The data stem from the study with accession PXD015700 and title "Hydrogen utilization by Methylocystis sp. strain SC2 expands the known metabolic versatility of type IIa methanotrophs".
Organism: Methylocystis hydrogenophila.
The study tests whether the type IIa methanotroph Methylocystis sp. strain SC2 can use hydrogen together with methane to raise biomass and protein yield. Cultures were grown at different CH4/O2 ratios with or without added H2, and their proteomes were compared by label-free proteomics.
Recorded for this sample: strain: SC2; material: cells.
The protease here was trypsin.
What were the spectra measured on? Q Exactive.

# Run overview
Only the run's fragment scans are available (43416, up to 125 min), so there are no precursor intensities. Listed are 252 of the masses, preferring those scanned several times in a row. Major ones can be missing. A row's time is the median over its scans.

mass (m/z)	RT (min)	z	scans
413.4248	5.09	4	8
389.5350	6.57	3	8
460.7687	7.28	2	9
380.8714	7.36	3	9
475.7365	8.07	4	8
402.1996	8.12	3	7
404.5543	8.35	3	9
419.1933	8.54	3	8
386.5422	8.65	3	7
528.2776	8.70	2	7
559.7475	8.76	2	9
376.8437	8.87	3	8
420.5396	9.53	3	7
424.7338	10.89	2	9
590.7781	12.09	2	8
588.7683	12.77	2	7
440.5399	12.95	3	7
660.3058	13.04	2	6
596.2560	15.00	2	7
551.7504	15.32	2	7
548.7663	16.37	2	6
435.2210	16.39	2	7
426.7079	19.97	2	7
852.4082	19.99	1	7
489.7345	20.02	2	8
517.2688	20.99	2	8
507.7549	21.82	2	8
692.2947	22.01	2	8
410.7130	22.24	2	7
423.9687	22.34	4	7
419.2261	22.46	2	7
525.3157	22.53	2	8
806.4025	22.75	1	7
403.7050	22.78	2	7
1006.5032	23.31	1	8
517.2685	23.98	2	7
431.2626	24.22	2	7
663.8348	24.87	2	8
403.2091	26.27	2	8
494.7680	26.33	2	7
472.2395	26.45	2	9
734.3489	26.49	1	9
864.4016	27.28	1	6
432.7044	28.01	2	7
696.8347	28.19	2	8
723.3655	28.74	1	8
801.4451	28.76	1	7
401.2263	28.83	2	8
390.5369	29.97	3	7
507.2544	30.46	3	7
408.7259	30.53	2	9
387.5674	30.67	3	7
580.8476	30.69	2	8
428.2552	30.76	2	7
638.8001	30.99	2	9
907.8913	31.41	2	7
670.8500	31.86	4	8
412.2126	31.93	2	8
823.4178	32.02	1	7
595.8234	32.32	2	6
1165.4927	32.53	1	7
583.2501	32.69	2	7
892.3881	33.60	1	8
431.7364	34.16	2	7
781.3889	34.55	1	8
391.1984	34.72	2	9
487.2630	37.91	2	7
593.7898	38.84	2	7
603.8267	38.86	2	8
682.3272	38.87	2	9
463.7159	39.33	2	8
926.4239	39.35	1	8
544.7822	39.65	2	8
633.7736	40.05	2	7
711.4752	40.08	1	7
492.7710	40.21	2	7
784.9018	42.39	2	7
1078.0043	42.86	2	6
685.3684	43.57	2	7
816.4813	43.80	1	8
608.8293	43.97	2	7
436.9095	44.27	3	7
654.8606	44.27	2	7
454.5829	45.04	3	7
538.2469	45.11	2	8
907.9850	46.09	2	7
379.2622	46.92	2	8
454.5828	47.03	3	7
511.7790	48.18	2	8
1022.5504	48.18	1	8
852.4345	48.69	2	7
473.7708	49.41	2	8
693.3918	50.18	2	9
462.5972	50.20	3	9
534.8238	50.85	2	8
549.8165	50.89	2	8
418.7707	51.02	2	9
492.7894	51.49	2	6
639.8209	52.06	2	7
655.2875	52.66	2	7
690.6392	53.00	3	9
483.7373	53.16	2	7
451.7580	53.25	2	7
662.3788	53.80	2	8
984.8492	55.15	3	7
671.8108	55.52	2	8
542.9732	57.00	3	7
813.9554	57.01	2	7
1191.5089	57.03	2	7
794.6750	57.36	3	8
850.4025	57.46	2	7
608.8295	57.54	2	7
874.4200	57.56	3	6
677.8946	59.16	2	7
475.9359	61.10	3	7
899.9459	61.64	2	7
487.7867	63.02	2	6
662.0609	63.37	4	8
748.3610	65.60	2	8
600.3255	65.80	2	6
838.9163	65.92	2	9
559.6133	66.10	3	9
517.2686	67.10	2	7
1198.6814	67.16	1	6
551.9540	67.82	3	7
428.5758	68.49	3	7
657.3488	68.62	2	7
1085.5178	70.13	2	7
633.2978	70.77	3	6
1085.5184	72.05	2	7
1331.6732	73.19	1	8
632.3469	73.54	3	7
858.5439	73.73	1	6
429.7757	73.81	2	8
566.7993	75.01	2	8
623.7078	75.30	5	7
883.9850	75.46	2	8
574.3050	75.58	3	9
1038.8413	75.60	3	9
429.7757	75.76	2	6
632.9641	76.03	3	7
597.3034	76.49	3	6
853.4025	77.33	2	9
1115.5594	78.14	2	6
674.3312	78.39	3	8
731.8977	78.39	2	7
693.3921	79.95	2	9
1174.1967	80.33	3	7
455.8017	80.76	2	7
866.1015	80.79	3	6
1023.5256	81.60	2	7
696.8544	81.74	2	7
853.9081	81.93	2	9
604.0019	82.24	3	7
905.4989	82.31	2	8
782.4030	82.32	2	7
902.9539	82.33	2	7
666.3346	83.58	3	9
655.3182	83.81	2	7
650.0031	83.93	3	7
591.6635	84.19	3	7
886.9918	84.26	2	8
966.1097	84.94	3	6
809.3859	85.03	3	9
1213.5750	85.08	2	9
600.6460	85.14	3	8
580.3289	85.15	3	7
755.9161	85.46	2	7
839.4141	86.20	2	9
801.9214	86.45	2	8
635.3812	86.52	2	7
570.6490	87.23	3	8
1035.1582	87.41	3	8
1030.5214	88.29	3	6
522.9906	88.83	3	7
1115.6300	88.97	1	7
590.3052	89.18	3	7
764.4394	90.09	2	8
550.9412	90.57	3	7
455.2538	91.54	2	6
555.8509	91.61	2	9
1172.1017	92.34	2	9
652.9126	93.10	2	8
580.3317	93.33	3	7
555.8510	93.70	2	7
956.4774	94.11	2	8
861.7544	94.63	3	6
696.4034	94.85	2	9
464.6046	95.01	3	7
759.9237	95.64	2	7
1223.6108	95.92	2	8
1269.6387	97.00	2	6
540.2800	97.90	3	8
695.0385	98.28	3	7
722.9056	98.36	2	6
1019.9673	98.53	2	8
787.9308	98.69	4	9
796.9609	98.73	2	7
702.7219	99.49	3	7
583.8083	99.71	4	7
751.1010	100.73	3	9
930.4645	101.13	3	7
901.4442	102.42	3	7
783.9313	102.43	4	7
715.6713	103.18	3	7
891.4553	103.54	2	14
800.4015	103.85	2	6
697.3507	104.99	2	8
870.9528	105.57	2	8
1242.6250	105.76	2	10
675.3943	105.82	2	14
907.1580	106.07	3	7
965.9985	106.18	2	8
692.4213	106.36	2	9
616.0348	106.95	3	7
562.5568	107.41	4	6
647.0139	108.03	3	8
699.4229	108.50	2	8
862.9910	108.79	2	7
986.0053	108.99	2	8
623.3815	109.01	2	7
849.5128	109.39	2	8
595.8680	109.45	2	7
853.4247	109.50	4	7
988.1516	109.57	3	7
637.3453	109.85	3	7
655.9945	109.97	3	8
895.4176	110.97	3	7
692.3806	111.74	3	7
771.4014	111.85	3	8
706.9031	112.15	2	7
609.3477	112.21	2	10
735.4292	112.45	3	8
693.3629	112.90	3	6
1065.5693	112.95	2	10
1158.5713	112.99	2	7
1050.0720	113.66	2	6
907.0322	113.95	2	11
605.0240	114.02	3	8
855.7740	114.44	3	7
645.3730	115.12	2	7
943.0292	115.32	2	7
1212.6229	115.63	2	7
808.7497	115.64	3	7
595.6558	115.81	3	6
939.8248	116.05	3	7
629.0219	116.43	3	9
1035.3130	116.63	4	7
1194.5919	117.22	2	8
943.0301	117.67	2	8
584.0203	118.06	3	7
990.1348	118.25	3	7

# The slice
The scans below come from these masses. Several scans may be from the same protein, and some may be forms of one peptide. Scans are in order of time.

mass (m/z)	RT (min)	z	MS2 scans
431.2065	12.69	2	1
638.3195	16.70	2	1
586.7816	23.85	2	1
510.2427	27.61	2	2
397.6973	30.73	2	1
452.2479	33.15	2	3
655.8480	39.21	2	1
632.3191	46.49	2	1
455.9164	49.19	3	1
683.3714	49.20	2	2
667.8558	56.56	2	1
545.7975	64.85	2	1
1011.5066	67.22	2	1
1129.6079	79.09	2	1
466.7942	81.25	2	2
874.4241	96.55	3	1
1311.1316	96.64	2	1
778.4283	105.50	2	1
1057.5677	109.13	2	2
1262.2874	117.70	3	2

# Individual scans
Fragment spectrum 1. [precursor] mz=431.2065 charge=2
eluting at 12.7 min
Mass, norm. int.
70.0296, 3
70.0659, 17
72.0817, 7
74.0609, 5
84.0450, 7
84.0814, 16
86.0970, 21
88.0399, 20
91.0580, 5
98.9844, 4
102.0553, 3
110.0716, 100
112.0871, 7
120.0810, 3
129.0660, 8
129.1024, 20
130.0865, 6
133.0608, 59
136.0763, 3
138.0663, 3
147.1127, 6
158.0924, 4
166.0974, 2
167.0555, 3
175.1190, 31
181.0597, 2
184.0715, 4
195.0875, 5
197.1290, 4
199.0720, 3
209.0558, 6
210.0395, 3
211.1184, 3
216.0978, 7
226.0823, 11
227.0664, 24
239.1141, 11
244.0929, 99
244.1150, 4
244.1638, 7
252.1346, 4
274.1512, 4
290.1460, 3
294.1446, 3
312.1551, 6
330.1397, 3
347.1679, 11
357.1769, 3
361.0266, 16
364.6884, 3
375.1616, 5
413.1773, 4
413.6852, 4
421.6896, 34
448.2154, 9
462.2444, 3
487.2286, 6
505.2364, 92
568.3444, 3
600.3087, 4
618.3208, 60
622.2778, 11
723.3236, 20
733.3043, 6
Peak assignments:
| m/z | ion |
|---|---|
| 74.0609 | immonium T |
| 84.0450 | immonium Q-NH3 |
| 86.0970 | immonium L/I |
| 88.0399 | a1 |
| 112.0871 | immonium R-NH3 |
| 158.0924 | y1-NH3 |
| 175.1190 | y1 |
| 216.0978 | a2 |
| 226.0823 | b2-H2O |
| 227.0664 | b2-NH3 |
| 244.0929 | b2 |
| 244.1150 | y5-H2O(2+) |
| 290.1460 | y2 |
| 330.1397 | y3-NH3 |
| 347.1679 | y3 |
| 357.1769 | b3 |
| 364.6884 | y7-H2O(2+) |
| 448.2154 | y4 |
| 487.2286 | y5-H2O |
| 505.2364 | y5 |
| 600.3087 | y6-H2O |
| 618.3208 | y6 |
ID: DQIGTGDR - 0.99

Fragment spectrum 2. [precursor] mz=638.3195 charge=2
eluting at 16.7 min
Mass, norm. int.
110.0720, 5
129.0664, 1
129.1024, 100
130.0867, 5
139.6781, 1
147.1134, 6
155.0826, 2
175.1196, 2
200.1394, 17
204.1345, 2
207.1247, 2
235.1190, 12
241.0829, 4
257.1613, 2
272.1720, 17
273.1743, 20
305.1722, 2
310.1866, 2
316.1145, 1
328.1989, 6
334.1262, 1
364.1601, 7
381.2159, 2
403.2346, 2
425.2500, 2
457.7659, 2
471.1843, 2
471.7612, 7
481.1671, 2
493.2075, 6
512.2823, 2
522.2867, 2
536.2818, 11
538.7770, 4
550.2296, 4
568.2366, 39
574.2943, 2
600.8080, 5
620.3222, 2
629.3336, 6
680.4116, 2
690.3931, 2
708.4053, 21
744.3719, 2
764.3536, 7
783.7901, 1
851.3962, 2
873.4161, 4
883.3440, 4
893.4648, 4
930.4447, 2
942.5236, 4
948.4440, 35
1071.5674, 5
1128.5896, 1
Peak assignments:
| m/z | ion |
|---|---|
| 110.0720 | immonium H |
| 129.0664 | b2 |
| 200.1394 | int AK |
| 207.1247 | int PH-CO |
| 235.1190 | int PH |
| 257.1613 | int GAK |
| 305.1722 | b7(2+) |
| 310.1866 | b4-H2O |
| 316.1145 | y3-H2O |
| 328.1989 | b4 |
| 334.1262 | y3 |
| 364.1601 | int PHE |
| 381.2159 | int PSPV |
| 403.2346 | b9(2+) |
| 425.2500 | b5 |
| 471.1843 | y4 |
| 471.7612 | b10(2+) |
| 493.2075 | int PHEE |
| 512.2823 | b6 |
| 536.2818 | b11(2+) |
| 538.7770 | y10(2+) |
| 550.2296 | y5-H2O |
| 568.2366 | y5 |
| 574.2943 | y11(2+) |
| 600.8080 | b12(2+) |
| 680.4116 | a8 |
| 690.3931 | b8-H2O |
| 708.4053 | b8 |
| 764.3536 | y7 |
| 851.3962 | y8 |
| 930.4447 | y9-H2O |
| 942.5236 | b10 |
| 948.4440 | y9 |
| 1071.5674 | b11 |
ID: AGAKPSPVPHEEG - 0.99

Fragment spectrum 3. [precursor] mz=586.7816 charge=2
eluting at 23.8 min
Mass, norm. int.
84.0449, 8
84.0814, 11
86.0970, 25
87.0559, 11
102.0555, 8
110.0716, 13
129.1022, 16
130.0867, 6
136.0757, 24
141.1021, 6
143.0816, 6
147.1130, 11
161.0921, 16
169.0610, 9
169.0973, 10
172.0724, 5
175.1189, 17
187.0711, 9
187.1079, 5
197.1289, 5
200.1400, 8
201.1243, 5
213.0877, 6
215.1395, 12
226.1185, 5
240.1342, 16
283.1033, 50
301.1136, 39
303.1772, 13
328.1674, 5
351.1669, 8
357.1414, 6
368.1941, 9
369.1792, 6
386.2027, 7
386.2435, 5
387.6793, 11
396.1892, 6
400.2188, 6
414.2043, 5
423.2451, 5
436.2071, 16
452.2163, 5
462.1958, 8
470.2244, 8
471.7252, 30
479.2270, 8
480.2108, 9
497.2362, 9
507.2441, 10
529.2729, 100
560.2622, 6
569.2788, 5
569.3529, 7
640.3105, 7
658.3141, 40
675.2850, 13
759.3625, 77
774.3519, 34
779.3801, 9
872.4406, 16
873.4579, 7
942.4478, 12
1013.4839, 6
Peak assignments:
| m/z | ion |
|---|---|
| 84.0449 | immonium E-H2O |
| 86.0970 | immonium L/I |
| 87.0559 | immonium N |
| 102.0555 | a1 |
| 169.0610 | b2-H2O |
| 172.0724 | int GN |
| 175.1189 | y1 |
| 187.0711 | b2 |
| 197.1289 | int LT-H2O |
| 215.1395 | int LT |
| 283.1033 | b3-H2O |
| 301.1136 | b3 |
| 303.1772 | y3 |
| 386.2027 | int GNLT |
| 396.1892 | b4-H2O |
| 497.2362 | b5-H2O |
| 529.2729 | y5 |
| 640.3105 | y6-H2O |
| 658.3141 | y6 |
| 759.3625 | y7 |
| 872.4406 | y8 |
ID: EGNLTEPEAGR - 0.99
Likely co-fragmented peptide: DVHAHDVPAAAA, charge 2, m/z 587.29; its peaks: y2 161.0921, y5 400.2188, b6 675.2850, b7 774.3519, b9 942.4478, b10 1013.4839

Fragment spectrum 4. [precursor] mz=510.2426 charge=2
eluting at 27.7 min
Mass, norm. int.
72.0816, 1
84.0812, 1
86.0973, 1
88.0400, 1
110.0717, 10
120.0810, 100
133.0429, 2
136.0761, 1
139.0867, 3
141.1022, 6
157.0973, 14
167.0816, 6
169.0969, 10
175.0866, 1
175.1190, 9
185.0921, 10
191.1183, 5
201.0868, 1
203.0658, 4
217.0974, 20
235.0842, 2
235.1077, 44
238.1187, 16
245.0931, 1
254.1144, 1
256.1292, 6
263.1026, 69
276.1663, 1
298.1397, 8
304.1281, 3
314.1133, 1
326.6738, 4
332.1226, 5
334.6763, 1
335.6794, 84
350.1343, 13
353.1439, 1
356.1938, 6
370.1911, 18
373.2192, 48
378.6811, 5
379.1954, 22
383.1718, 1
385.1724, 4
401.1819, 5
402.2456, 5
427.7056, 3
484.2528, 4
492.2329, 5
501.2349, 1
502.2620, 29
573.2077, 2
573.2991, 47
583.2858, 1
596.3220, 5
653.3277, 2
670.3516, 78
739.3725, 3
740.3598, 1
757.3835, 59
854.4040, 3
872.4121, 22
Peak assignments:
| m/z | ion |
|---|---|
| 88.0400 | immonium D |
| 136.0761 | immonium Y |
| 141.1022 | int AP-CO |
| 169.0969 | int AP |
| 175.1190 | y1 |
| 201.0868 | int EA |
| 217.0974 | b2-H2O |
| 235.1077 | b2 |
| 276.1663 | y2 |
| 298.1397 | int PEA |
| 326.6738 | y6-H2O(2+) |
| 332.1226 | b3-H2O |
| 335.6794 | y6(2+) |
| 350.1343 | b3 |
| 356.1938 | y3-NH3 |
| 373.2192 | y3 |
| 501.2349 | prec-H2O(2+) |
| 573.2991 | y5 |
| 653.3277 | y6-NH3 |
| 670.3516 | y6 |
ID: AYDPEAPTR - 0.55 / AYDPAEPTR - 0.45
The order of two neighbouring residues is in doubt.

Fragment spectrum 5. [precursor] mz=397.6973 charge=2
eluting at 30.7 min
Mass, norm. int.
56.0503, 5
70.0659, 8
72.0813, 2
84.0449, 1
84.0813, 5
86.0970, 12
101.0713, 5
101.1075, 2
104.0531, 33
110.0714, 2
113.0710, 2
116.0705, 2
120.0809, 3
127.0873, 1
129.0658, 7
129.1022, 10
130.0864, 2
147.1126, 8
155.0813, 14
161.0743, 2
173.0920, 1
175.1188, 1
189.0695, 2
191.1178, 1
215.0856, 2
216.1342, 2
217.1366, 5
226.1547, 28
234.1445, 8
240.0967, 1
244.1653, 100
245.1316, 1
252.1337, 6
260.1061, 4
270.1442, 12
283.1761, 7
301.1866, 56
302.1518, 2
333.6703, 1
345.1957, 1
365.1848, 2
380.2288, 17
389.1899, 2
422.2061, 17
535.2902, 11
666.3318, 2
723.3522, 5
Peak assignments:
| m/z | ion |
|---|---|
| 84.0813 | immonium K-NH3 |
| 86.0970 | immonium L/I |
| 101.0713 | a2 |
| 101.1075 | immonium K |
| 104.0531 | immonium M |
| 129.0658 | b2 |
| 129.1022 | y1-H2O |
| 130.0864 | y1-NH3 |
| 147.1126 | y1 |
| 216.1342 | y2-H2O |
| 234.1445 | y2 |
| 260.1061 | b3 |
| 302.1518 | int GMI |
| 333.6703 | y6(2+) |
| 365.1848 | y3 |
| 422.2061 | y4 |
| 535.2902 | y5 |
| 666.3318 | y6 |
| 723.3522 | y7 |
ID: AGMIGMSK - 0.99

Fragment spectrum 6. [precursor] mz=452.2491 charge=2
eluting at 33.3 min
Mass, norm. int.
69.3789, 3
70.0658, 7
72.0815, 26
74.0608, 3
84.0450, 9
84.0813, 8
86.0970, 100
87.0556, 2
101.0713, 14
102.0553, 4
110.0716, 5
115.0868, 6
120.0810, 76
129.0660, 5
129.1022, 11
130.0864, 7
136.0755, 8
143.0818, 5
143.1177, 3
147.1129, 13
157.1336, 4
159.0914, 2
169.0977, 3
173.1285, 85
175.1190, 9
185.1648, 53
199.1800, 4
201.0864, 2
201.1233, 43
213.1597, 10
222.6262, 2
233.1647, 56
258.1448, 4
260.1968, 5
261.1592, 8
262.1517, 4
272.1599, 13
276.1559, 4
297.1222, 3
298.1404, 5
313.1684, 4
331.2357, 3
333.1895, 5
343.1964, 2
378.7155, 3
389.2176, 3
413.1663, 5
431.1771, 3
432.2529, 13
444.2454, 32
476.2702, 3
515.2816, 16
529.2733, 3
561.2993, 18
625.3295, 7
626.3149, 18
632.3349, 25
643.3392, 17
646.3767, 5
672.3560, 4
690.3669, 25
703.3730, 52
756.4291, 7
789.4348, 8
Peak assignments:
| m/z | ion |
|---|---|
| 72.0815 | immonium V |
| 84.0450 | immonium E-H2O |
| 86.0970 | immonium L/I |
| 102.0553 | immonium E |
| 115.0868 | int AA-CO |
| 143.0818 | int AA |
| 173.1285 | a2 |
| 175.1190 | y1 |
| 201.0864 | int AE |
| 201.1233 | b2 |
| 258.1448 | int VAS |
| 262.1517 | y2 |
| 272.1599 | b3 |
| 333.1895 | y3 |
| 343.1964 | b4 |
| 432.2529 | y4 |
| 561.2993 | y5 |
| 632.3349 | y6 |
| 703.3730 | y7 |
ID: SLAAEVASR - 0.99

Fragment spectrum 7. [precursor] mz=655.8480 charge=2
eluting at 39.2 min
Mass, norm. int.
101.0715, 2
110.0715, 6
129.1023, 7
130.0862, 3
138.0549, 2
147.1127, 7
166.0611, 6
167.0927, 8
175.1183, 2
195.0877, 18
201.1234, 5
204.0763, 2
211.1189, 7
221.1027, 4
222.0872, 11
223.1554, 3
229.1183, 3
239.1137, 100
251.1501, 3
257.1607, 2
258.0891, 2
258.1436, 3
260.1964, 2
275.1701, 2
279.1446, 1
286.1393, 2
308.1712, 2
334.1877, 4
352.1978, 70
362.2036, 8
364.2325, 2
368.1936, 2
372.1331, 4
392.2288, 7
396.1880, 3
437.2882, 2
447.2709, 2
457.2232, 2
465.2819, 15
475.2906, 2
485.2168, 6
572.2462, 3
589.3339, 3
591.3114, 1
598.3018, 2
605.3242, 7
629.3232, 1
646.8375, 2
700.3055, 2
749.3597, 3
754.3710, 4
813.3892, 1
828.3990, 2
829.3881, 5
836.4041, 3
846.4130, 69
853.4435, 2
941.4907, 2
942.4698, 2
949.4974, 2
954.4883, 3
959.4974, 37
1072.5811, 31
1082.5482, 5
Peak assignments:
| m/z | ion |
|---|---|
| 101.0715 | immonium Q |
| 110.0715 | immonium H |
| 129.1023 | y1-H2O |
| 130.0862 | y1-NH3 |
| 147.1127 | y1 |
| 201.1234 | int LS |
| 211.1189 | a2 |
| 221.1027 | b2-H2O |
| 223.1554 | int HI-CO |
| 239.1137 | b2 |
| 251.1501 | int HI |
| 257.1607 | y2-H2O |
| 258.0891 | int PC[Carbamidomethyl] |
| 258.1436 | y2-NH3 |
| 275.1701 | y2 |
| 334.1877 | b3-H2O |
| 352.1978 | b3 |
| 362.2036 | y3 |
| 364.2325 | int HIL |
| 372.1331 | int PC[Carbamidomethyl]N |
| 437.2882 | a4 |
| 447.2709 | b4-H2O |
| 465.2819 | b4 |
| 475.2906 | y4 |
| 485.2168 | int LPC[Carbamidomethyl]N |
| 572.2462 | int PC[Carbamidomethyl]NLS |
| 589.3339 | y5 |
| 605.3242 | y10(2+) |
| 646.8375 | prec-H2O(2+) |
| 700.3055 | int PC[Carbamidomethyl]NLSQ |
| 749.3597 | y6 |
| 828.3990 | y7-H2O |
| 829.3881 | y7-NH3 |
| 836.4041 | b7 |
| 846.4130 | y7 |
| 941.4907 | y8-H2O |
| 942.4698 | y8-NH3 |
| 949.4974 | b8 |
| 959.4974 | y8 |
| 1072.5811 | y9 |
ID: THILPC[Carbamidomethyl]NLSQK - 0.99

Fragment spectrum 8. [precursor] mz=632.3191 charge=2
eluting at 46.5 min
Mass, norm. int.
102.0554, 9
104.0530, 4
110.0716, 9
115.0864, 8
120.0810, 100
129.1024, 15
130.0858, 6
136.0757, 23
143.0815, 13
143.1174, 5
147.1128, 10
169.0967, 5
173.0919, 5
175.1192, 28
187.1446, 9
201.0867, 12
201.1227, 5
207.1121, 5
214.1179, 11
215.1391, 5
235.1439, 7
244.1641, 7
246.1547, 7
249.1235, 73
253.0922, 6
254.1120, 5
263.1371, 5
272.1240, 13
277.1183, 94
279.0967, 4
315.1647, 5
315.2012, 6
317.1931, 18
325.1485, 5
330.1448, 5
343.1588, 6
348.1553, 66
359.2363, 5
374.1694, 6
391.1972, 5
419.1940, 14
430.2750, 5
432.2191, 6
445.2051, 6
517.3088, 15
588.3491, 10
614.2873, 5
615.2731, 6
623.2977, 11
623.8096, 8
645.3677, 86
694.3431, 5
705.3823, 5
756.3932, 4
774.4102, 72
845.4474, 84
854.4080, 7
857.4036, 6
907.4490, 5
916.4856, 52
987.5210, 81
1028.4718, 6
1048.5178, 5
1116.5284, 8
Peak assignments:
| m/z | ion |
|---|---|
| 102.0554 | immonium E |
| 115.0864 | int AA-CO |
| 120.0810 | immonium F |
| 143.0815 | int AA |
| 173.0919 | int EA-CO |
| 175.1192 | y1 |
| 201.0867 | int EA |
| 214.1179 | int AAA |
| 246.1547 | y2 |
| 249.1235 | a2 |
| 254.1120 | int EAA-H2O |
| 272.1240 | int EAA |
| 277.1183 | b2 |
| 330.1448 | b3-H2O |
| 343.1588 | int EAAA |
| 348.1553 | b3 |
| 359.2363 | y3 |
| 391.1972 | a4 |
| 419.1940 | b4 |
| 430.2750 | y4 |
| 517.3088 | y5 |
| 588.3491 | y6 |
| 623.8096 | prec-NH3(2+) |
| 645.3677 | y7 |
| 756.3932 | y8-H2O |
| 774.4102 | y8 |
| 845.4474 | y9 |
| 916.4856 | y10 |
| 987.5210 | y11 |
ID: FEAAAEGASALAR - 0.99

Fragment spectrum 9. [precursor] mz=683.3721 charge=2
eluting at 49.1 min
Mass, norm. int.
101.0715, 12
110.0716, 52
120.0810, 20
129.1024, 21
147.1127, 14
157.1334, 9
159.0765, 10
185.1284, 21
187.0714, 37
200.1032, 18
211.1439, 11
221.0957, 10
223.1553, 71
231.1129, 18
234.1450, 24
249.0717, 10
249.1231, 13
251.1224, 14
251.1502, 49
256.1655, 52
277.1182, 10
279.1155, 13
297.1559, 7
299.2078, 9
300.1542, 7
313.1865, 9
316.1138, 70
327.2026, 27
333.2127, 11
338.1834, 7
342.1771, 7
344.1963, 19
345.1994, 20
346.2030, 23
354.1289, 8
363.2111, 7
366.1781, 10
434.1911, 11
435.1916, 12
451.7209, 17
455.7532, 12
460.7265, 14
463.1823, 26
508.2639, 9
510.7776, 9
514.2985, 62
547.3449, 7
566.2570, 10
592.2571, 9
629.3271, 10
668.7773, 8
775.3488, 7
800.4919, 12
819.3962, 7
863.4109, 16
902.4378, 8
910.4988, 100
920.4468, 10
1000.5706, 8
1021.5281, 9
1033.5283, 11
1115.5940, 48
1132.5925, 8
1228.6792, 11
Peak assignments:
| m/z | ion |
|---|---|
| 110.0716 | immonium H |
| 129.1024 | y1-H2O |
| 147.1127 | y1 |
| 223.1553 | a2 |
| 234.1450 | y2 |
| 251.1502 | b2 |
| 300.1542 | int IDA |
| 316.1138 | int DAE |
| 333.2127 | y3 |
| 338.1834 | a3 |
| 366.1781 | b3 |
| 451.7209 | b9-H2O(2+) |
| 460.7265 | b9(2+) |
| 508.2639 | b10-H2O(2+) |
| 547.3449 | y5 |
| 566.2570 | b5 |
| 800.4919 | y8 |
| 819.3962 | b8 |
| 902.4378 | b9-H2O |
| 920.4468 | b9 |
| 1000.5706 | y10 |
| 1033.5283 | b10 |
| 1115.5940 | y11 |
| 1132.5925 | b11 |
| 1228.6792 | y12 |
ID: HIDAEGPVTLVSK - 0.99

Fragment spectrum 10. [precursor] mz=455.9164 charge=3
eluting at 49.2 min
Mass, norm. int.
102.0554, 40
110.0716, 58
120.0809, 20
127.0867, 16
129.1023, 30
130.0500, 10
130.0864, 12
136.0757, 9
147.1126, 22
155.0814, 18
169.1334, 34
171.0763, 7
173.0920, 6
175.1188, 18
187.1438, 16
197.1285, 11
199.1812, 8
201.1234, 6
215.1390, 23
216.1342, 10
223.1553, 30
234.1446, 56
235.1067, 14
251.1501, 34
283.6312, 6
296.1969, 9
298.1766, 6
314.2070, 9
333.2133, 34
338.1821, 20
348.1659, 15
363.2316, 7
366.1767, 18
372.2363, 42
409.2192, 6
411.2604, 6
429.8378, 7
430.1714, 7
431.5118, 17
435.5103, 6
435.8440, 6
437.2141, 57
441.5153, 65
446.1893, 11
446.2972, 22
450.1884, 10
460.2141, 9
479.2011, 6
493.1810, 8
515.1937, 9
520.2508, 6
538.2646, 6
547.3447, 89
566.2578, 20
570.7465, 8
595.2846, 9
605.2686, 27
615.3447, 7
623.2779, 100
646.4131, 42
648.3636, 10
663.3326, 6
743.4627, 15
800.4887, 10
The same neutral mass as scan 9, at another charge and at about the same time. Shared peaks include scan 9's b2, b3, b5, y1, y2, y3, y5 and y8.
Peak assignments:
| m/z | ion |
|---|---|
| 102.0554 | immonium E |
| 110.0716 | immonium H |
| 127.0867 | int GP-CO |
| 129.1023 | y1-H2O |
| 130.0864 | y1-NH3 |
| 147.1126 | y1 |
| 155.0814 | int GP |
| 169.1334 | int PV-CO |
| 197.1285 | int PV |
| 201.1234 | int VT |
| 215.1390 | y4-NH3(2+) |
| 216.1342 | y2-H2O |
| 223.1553 | a2 |
| 234.1446 | y2 |
| 251.1501 | b2 |
| 283.6312 | b5(2+) |
| 296.1969 | int VTL-H2O |
| 298.1766 | int PVT |
| 314.2070 | int VTL |
| 333.2133 | y3 |
| 338.1821 | a3 |
| 348.1659 | b3-H2O |
| 363.2316 | y7-H2O(2+) |
| 366.1767 | b3 |
| 372.2363 | y7(2+) |
| 409.2192 | a4 |
| 411.2604 | int PVTL |
| 437.2141 | b4 |
| 446.2972 | y4 |
| 538.2646 | a5 |
| 547.3447 | y5 |
| 566.2578 | b5 |
| 595.2846 | a6 |
| 605.2686 | b6-H2O |
| 623.2779 | b6 |
| 646.4131 | y6 |
| 743.4627 | y7 |
| 800.4887 | y8 |
ID: HIDAEGPVTLVSK - 0.99

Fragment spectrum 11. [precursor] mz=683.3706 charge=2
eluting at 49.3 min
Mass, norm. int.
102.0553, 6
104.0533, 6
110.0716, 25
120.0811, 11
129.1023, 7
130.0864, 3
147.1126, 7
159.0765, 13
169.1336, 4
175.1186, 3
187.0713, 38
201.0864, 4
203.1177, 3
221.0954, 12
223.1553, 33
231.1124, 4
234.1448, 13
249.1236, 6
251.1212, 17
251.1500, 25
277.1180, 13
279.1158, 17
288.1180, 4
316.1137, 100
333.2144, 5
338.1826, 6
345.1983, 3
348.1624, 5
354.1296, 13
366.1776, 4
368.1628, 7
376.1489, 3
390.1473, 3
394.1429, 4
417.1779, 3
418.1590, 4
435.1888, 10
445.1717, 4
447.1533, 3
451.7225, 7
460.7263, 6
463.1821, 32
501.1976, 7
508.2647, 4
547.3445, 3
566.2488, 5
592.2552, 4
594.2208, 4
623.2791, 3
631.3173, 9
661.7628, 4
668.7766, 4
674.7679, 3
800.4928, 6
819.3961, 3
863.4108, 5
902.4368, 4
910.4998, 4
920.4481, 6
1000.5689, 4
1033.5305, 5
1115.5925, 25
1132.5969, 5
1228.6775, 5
The same neutral mass as scan 10, at another charge and at about the same time. The peaks in common include scan 10's b2, b3, b6, y1, y2, y3, y5 and y8.
Peak assignments:
| m/z | ion |
|---|---|
| 102.0553 | immonium E |
| 110.0716 | immonium H |
| 129.1023 | y1-H2O |
| 130.0864 | y1-NH3 |
| 147.1126 | y1 |
| 223.1553 | a2 |
| 234.1448 | y2 |
| 251.1500 | b2 |
| 316.1137 | int DAE |
| 333.2144 | y3 |
| 338.1826 | a3 |
| 348.1624 | b3-H2O |
| 366.1776 | b3 |
| 451.7225 | b9-H2O(2+) |
| 460.7263 | b9(2+) |
| 508.2647 | b10-H2O(2+) |
| 547.3445 | y5 |
| 623.2791 | b6 |
| 800.4928 | y8 |
| 819.3961 | b8 |
| 902.4368 | b9-H2O |
| 920.4481 | b9 |
| 1000.5689 | y10 |
| 1033.5305 | b10 |
| 1115.5925 | y11 |
| 1132.5969 | b11 |
| 1228.6775 | y12 |
ID: HIDAEGPVTLVSK - 0.99

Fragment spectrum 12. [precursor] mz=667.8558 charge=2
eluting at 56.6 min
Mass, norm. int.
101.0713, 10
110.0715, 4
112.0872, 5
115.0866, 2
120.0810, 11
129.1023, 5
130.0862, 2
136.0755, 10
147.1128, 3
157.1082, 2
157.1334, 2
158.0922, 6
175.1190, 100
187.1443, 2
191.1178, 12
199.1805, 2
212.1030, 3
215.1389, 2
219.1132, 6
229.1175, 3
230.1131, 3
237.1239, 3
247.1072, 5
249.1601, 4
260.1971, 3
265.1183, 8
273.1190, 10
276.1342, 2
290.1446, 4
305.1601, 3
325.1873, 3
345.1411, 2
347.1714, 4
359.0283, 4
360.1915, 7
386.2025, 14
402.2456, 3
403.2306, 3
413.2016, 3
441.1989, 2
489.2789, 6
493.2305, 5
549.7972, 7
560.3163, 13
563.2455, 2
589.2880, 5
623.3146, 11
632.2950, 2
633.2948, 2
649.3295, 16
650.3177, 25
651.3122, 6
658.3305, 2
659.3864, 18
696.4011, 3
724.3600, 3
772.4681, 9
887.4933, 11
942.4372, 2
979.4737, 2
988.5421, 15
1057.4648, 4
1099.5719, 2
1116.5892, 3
Peak assignments:
| m/z | ion |
|---|---|
| 101.0713 | immonium Q |
| 112.0872 | immonium R-NH3 |
| 120.0810 | immonium F |
| 157.1082 | y1-H2O |
| 158.0922 | y1-NH3 |
| 175.1190 | y1 |
| 191.1178 | a2 |
| 212.1030 | int QT-H2O |
| 219.1132 | b2 |
| 229.1175 | int DI |
| 230.1131 | int QT |
| 276.1342 | int FQ |
| 345.1411 | int QTD |
| 347.1714 | b3 |
| 402.2456 | y4 |
| 489.2789 | y5 |
| 549.7972 | y11-H2O(2+) |
| 560.3163 | y6 |
| 563.2455 | b5 |
| 659.3864 | y7 |
| 772.4681 | y8 |
| 887.4933 | y9 |
| 988.5421 | y10 |
| 1099.5719 | y11-NH3 |
ID: AFQTDIVASGAVR - 0.99

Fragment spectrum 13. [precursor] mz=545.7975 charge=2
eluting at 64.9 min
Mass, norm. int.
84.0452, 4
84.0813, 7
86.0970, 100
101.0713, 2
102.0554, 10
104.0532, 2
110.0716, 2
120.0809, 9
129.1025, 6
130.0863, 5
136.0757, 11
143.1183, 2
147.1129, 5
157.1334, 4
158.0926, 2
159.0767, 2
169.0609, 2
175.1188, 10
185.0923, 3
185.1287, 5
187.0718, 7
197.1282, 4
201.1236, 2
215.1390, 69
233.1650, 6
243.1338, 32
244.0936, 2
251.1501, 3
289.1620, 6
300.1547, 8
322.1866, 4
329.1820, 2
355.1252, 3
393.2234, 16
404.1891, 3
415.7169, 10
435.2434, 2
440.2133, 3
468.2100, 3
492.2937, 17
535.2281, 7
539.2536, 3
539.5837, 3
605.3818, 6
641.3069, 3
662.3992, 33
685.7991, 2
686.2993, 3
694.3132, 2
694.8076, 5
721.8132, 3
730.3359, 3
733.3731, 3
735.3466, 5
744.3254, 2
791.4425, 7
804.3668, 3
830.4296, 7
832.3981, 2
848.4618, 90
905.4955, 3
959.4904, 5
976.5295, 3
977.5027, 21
Peak assignments:
| m/z | ion |
|---|---|
| 84.0452 | immonium E-H2O |
| 86.0970 | immonium L/I |
| 102.0554 | immonium E |
| 120.0809 | immonium F |
| 158.0926 | y1-NH3 |
| 159.0767 | int EG-CO |
| 169.0609 | int EG-H2O |
| 175.1188 | y1 |
| 187.0718 | int EG |
| 215.1390 | a2 |
| 243.1338 | b2 |
| 244.0936 | int GEG |
| 300.1547 | b3 |
| 322.1866 | y2 |
| 393.2234 | y3 |
| 468.2100 | b5-H2O |
| 492.2937 | y4 |
| 605.3818 | y5 |
| 662.3992 | y6 |
| 791.4425 | y7 |
| 848.4618 | y8 |
| 959.4904 | y9-H2O |
| 977.5027 | y9 |
ID: LEGEGLVAFR - 0.85 / IEGEGLVAFR - 0.10
Mass alone cannot separate the I and L versions.

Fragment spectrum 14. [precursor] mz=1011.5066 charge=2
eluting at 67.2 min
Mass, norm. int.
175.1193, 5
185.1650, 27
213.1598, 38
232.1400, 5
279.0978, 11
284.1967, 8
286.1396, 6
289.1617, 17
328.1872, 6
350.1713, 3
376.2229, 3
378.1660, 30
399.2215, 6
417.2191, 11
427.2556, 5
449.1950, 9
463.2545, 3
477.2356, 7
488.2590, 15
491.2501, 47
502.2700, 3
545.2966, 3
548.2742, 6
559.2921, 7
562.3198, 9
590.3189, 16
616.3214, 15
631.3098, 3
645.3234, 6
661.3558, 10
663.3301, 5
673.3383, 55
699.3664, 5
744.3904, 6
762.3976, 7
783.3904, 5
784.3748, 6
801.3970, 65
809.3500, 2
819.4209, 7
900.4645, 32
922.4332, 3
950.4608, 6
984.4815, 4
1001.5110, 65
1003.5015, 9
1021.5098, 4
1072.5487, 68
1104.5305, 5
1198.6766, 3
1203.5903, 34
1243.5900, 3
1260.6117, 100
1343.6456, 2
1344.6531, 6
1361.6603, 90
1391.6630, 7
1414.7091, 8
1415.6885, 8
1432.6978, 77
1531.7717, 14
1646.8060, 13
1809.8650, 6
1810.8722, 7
Peak assignments:
| m/z | ion |
|---|---|
| 175.1193 | y1 |
| 185.1650 | a2 |
| 213.1598 | b2 |
| 232.1400 | y2 |
| 279.0978 | int YD |
| 286.1396 | int DVA |
| 289.1617 | y3 |
| 376.2229 | b3 |
| 378.1660 | int VYD |
| 417.2191 | y4 |
| 463.2545 | a4 |
| 477.2356 | int VYDV |
| 488.2590 | y5 |
| 491.2501 | b4 |
| 559.2921 | y6 |
| 562.3198 | a5 |
| 590.3189 | b5 |
| 616.3214 | y7 |
| 661.3558 | b6 |
| 673.3383 | y8 |
| 744.3904 | b7-H2O |
| 762.3976 | b7 |
| 784.3748 | y9-NH3 |
| 801.3970 | y9 |
| 819.4209 | b8 |
| 900.4645 | y10 |
| 950.4608 | b9 |
| 984.4815 | y11-NH3 |
| 1001.5110 | y11 |
| 1003.5015 | b10-H2O |
| 1021.5098 | b10 |
| 1072.5487 | y12 |
| 1104.5305 | b11-H2O |
| 1203.5903 | y13 |
| 1243.5900 | y14-NH3 |
| 1260.6117 | y14 |
| 1343.6456 | y15-H2O |
| 1361.6603 | y15 |
| 1432.6978 | y16 |
| 1531.7717 | y17 |
| 1646.8060 | y18 |
| 1809.8650 | y19 |
| 1810.8722 | y19+i |
ID: LVYDVATGMATVQGGAAQGGR - 0.99

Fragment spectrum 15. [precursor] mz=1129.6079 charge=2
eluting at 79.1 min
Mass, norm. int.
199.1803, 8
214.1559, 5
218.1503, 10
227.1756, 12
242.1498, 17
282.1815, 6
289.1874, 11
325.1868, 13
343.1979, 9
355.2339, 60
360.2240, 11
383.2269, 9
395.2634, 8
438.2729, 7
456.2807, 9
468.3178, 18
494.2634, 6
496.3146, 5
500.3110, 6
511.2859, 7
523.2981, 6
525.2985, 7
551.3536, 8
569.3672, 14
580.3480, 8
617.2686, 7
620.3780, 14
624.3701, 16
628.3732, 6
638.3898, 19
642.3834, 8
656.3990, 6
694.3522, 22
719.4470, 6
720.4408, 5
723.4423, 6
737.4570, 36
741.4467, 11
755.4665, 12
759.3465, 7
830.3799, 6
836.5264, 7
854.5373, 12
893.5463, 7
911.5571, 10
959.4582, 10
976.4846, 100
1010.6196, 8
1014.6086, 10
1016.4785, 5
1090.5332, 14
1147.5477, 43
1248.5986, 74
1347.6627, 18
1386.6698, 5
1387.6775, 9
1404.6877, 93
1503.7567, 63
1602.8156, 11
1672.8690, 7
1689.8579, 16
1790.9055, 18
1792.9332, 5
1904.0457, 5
Peak assignments:
| m/z | ion |
|---|---|
| 199.1803 | a2 |
| 214.1559 | int IQ-CO |
| 218.1503 | y2 |
| 227.1756 | b2 |
| 242.1498 | int IQ |
| 289.1874 | y3 |
| 343.1979 | y4-NH3 |
| 355.2339 | b3 |
| 360.2240 | y4 |
| 456.2807 | int IQIT |
| 468.3178 | b4 |
| 551.3536 | b5-H2O |
| 569.3672 | b5 |
| 617.2686 | int PGQGNY |
| 638.3898 | b6-H2O |
| 656.3990 | b6 |
| 694.3522 | y7 |
| 737.4570 | b7-H2O |
| 755.4665 | b7 |
| 836.5264 | b8-H2O |
| 854.5373 | b8 |
| 893.5463 | b9-H2O |
| 911.5571 | b9 |
| 959.4582 | y10-NH3 |
| 976.4846 | y10 |
| 1010.6196 | b10 |
| 1090.5332 | y11 |
| 1147.5477 | y12 |
| 1248.5986 | y13 |
| 1347.6627 | y14 |
| 1386.6698 | y15-H2O |
| 1404.6877 | y15 |
| 1503.7567 | y16 |
| 1602.8156 | y17 |
| 1689.8579 | y18 |
| 1790.9055 | y19 |
ID: IIQITSVVGVTGNPGQGNYAAAK - 0.99

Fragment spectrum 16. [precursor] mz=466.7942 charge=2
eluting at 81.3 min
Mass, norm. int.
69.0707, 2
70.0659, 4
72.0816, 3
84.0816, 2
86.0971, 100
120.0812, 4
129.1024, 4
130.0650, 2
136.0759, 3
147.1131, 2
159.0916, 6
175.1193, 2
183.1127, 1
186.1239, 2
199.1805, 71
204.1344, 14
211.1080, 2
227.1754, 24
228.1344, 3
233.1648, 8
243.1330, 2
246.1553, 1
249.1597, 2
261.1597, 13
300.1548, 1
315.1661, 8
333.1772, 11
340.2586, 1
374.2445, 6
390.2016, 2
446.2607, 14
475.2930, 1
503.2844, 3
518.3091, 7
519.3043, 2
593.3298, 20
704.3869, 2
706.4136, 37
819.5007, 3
Peak assignments:
| m/z | ion |
|---|---|
| 84.0816 | immonium K-NH3 |
| 86.0971 | immonium L/I |
| 120.0812 | immonium F |
| 129.1024 | y1-H2O |
| 147.1131 | y1 |
| 186.1239 | y2-H2O |
| 199.1805 | a2 |
| 204.1344 | y2 |
| 227.1754 | b2 |
| 233.1648 | int IF-CO |
| 243.1330 | int LE |
| 261.1597 | int IF |
| 300.1548 | int LEG |
| 315.1661 | y3-H2O |
| 333.1772 | y3 |
| 340.2586 | b3 |
| 374.2445 | int IIF |
| 390.2016 | int FLE |
| 446.2607 | y4 |
| 503.2844 | int IFLE |
| 593.3298 | y5 |
| 706.4136 | y6 |
| 819.5007 | y7 |
ID: LIIFLEGK - 0.99

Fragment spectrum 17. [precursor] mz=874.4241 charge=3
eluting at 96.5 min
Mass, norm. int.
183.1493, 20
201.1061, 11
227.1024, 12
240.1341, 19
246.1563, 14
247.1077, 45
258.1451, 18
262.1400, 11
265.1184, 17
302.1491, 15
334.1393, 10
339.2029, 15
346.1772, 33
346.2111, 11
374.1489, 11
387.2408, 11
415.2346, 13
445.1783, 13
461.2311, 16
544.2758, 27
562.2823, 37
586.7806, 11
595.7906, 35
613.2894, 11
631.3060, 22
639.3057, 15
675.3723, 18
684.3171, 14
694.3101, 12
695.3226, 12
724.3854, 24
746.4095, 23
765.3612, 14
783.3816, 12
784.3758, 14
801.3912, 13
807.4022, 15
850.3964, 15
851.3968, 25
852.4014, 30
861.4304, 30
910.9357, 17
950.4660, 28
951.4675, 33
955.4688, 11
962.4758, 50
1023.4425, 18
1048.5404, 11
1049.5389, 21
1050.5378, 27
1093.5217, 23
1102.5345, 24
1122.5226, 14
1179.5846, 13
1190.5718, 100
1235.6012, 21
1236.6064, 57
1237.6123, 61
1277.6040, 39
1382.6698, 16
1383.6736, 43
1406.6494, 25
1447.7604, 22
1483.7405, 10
Peak assignments:
| m/z | ion |
|---|---|
| 240.1341 | b3-H2O |
| 258.1451 | b3 |
| 302.1491 | int PGF |
| 339.2029 | b4-H2O |
| 346.2111 | y3 |
| 374.1489 | int VNC[Carbamidomethyl] |
| 415.2346 | int PGFI |
| 445.1783 | int ESPM |
| 461.2311 | y4 |
| 544.2758 | y5-H2O |
| 562.2823 | y5 |
| 586.7806 | y11-H2O(2+) |
| 595.7906 | y11(2+) |
| 631.3060 | int PGFIES |
| 639.3057 | y12(2+) |
| 675.3723 | y6 |
| 695.3226 | y13-NH3(2+) |
| 746.4095 | y7 |
| 783.3816 | b8-H2O |
| 784.3758 | b8-NH3 |
| 801.3912 | b8 |
| 861.4304 | y8 |
| 910.9357 | y17(2+) |
| 955.4688 | b10 |
| 962.4758 | y9 |
| 1093.5217 | y10 |
| 1102.5345 | b11 |
| 1190.5718 | y11 |
| 1277.6040 | y12 |
| 1406.6494 | y13 |
ID: GVTVNC[Carbamidomethyl]VAPGFIESPMTDALTDAQK - 0.99

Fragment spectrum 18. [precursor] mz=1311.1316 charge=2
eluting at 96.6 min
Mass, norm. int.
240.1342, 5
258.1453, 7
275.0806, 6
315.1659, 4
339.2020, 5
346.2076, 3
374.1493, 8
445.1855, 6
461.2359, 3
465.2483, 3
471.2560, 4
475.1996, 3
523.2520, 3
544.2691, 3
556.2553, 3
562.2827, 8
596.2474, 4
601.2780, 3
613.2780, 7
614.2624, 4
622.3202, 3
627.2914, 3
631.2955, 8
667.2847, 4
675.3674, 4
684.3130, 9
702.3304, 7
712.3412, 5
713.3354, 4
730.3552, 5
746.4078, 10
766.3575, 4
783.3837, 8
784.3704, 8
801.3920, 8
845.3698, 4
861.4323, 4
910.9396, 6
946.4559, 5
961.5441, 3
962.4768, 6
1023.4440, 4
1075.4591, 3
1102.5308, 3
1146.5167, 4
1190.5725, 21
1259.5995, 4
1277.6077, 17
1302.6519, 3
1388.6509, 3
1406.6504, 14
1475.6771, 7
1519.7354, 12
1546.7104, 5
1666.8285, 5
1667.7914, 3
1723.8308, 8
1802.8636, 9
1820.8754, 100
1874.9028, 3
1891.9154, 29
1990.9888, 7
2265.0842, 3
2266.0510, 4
The same neutral mass as scan 17, at another charge and at about the same time. Recurring here: scan 17's y6, y7, y8, y9, y11, y12, y13 and y17(2+).
Peak assignments:
| m/z | ion |
|---|---|
| 240.1342 | b3-H2O |
| 258.1453 | b3 |
| 275.0806 | int NC[Carbamidomethyl] |
| 315.1659 | int TVN |
| 339.2020 | b4-H2O |
| 346.2076 | y3 |
| 374.1493 | int VNC[Carbamidomethyl] |
| 445.1855 | int NC[Carbamidomethyl]VA |
| 461.2359 | y4 |
| 471.2560 | b5 |
| 475.1996 | int TVNC[Carbamidomethyl] |
| 544.2691 | y5-H2O |
| 562.2827 | y5 |
| 613.2780 | b6-H2O |
| 614.2624 | b6-NH3 |
| 631.2955 | b6 |
| 675.3674 | y6 |
| 712.3412 | b7-H2O |
| 713.3354 | b7-NH3 |
| 730.3552 | b7 |
| 746.4078 | y7 |
| 783.3837 | b8-H2O |
| 784.3704 | b8-NH3 |
| 801.3920 | b8 |
| 861.4323 | y8 |
| 910.9396 | y17(2+) |
| 946.4559 | y18(2+) |
| 962.4768 | y9 |
| 1102.5308 | b11 |
| 1190.5725 | y11 |
| 1259.5995 | y12-H2O |
| 1277.6077 | y12 |
| 1388.6509 | y13-H2O |
| 1406.6504 | y13 |
| 1519.7354 | y14 |
| 1723.8308 | y16 |
| 1802.8636 | y17-H2O |
| 1820.8754 | y17 |
| 1874.9028 | y18-NH3 |
| 1891.9154 | y18 |
| 1990.9888 | y19 |
ID: GVTVNC[Carbamidomethyl]VAPGFIESPMTDALTDAQK - 0.99

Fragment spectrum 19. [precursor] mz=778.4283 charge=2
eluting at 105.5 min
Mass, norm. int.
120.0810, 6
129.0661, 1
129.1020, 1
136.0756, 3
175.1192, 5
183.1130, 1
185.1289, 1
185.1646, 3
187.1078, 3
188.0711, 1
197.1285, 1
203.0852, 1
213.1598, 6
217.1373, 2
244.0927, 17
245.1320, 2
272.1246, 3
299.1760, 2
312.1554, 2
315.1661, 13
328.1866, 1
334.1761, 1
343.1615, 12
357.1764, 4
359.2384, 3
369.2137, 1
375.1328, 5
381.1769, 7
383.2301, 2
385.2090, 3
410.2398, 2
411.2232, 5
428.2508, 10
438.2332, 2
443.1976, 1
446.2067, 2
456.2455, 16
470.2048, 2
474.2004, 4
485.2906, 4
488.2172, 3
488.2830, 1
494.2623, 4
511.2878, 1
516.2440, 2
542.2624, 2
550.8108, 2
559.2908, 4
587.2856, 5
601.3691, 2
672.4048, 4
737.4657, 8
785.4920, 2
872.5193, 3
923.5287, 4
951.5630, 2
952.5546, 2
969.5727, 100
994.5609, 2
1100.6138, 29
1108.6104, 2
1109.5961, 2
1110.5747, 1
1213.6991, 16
Peak assignments:
| m/z | ion |
|---|---|
| 129.0661 | b2 |
| 175.1192 | y1 |
| 185.1289 | int LA |
| 185.1646 | int VL-CO |
| 213.1598 | int VL |
| 217.1373 | int LM-CO |
| 244.0927 | b3 |
| 245.1320 | int LM |
| 272.1246 | int GDV |
| 315.1661 | a4 |
| 328.1866 | int DVL |
| 343.1615 | b4 |
| 359.2384 | y3 |
| 369.2137 | int PSLA |
| 385.2090 | int GDVL |
| 428.2508 | y8-NH3(2+) |
| 438.2332 | b5-H2O |
| 456.2455 | b5 |
| 485.2906 | y9(2+) |
| 488.2830 | y4 |
| 550.8108 | y10(2+) |
| 559.2908 | a6 |
| 587.2856 | b6 |
| 601.3691 | y5 |
| 672.4048 | y6 |
| 785.4920 | y7 |
| 872.5193 | y8 |
| 951.5630 | y9-H2O |
| 952.5546 | y9-NH3 |
| 969.5727 | y9 |
| 1100.6138 | y10 |
| 1213.6991 | y11 |
ID: AGDVLMPSLALEALR - 0.99

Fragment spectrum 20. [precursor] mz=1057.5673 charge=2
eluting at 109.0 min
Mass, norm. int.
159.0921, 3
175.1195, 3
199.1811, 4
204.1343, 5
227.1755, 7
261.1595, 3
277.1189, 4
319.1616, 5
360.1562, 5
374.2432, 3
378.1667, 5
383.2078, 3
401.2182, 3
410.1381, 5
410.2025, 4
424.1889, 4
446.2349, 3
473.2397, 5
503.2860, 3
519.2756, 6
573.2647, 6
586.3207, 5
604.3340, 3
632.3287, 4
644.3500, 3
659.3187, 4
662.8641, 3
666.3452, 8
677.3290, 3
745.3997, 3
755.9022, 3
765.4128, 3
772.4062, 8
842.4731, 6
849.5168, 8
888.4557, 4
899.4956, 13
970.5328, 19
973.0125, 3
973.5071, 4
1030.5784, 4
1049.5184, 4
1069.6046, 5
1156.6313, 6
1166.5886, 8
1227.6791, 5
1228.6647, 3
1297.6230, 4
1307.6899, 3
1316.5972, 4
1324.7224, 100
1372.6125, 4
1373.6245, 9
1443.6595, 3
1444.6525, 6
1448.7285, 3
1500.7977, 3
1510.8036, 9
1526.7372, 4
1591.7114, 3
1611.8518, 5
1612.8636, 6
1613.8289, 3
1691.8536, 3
Peak assignments: none made
ID: no peptide assigned
Several fragments fit a peptide of similar m/z: QLANYTQMGGGVMVFSLDGK, charge 2, m/z 1058.51; its peaks: y2 204.1343, y3 319.1616, y5 519.2756, y6 666.3452, y7 765.4128, y12 1166.5886, y13 1297.6230, y15 1526.7372

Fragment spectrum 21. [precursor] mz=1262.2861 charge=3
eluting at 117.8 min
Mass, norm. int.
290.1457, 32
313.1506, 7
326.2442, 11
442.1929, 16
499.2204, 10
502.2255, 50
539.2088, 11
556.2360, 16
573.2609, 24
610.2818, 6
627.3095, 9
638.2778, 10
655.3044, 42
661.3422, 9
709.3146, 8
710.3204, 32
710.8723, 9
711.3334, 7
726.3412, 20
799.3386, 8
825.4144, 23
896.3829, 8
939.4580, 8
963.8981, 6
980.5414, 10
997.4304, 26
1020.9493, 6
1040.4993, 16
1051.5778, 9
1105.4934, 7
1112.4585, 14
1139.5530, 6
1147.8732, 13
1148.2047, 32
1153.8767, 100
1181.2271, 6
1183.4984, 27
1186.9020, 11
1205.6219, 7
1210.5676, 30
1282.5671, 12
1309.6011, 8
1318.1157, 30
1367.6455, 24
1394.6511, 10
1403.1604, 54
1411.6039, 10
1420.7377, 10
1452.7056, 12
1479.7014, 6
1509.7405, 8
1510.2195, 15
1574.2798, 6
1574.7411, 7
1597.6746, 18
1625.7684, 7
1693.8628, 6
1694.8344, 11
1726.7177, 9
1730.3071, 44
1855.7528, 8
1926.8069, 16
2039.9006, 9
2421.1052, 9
Peak assignments: none made
ID: not identified

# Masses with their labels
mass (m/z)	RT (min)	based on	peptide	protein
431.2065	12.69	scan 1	DQIGTGDR	lptA
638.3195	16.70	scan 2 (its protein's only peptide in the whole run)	AGAKPSPVPHEEG	Glycosyltransferase (A0ABX6EM26) (rests on one peptide)
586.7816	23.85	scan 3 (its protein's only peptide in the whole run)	EGNLTEPEAGR	M15 family peptidase (A0A3G8M3B3) (rests on one peptide)
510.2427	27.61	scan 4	AYDPEAPTR (uncertain)	Adenylate/guanylate cyclase domain-containing protein (A0ABX6EM40), if the peptide is right
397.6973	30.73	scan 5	AGMIGMSK	fabG
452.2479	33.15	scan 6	SLAAEVASR	fabG
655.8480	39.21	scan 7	THILPC[Carbamidomethyl]NLSQK	fabG
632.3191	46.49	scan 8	FEAAAEGASALAR	Adenylate/guanylate cyclase domain-containing protein (A0ABX6EM40)
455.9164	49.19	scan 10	HIDAEGPVTLVSK	lptA
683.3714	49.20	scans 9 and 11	HIDAEGPVTLVSK	lptA
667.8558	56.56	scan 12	AFQTDIVASGAVR	a variant or close relative of Adenylate/guanylate cyclase domain-containing protein (A0ABX6EM40)
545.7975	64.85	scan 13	LEGEGLVAFR	purQ
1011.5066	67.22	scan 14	LVYDVATGMATVQGGAAQGGR	lptA
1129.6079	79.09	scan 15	IIQITSVVGVTGNPGQGNYAAAK	fabG
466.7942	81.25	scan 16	LIIFLEGK	lptA
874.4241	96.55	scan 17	GVTVNC[Carbamidomethyl]VAPGFIESPMTDALTDAQK	fabG
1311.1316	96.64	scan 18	GVTVNC[Carbamidomethyl]VAPGFIESPMTDALTDAQK	fabG
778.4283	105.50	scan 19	AGDVLMPSLALEALR	Adenylate/guanylate cyclase domain-containing protein (A0ABX6EM40)
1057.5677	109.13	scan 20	no label	-
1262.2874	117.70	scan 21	no label	-

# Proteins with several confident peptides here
- Scans 1, 9, 10, 11, 14 and 16: 4 peptides of Lipopolysaccharide transport periplasmic protein LptA (lptA, A0A3G8M6D1, Methylocystis rosea). These scans cover residues 74-81, 96-116 and 146-166 of its 176 residues.
- Scans 5, 6, 7, 15, 17 and 18: 5 peptides of 3-oxoacyl-[acyl-carrier-protein] reductase (fabG, A0ABX6EHI8, Methylocystis rosea). These scans cover residues 54-64 and 134-198 of its 245 residues.
- Scans 8, 12 and 19: 3 peptides of Adenylate/guanylate cyclase domain-containing protein (F7D13_15955, A0ABX6EM40, Methylocystis rosea) or of its close relatives. Scan 4 may belong here too.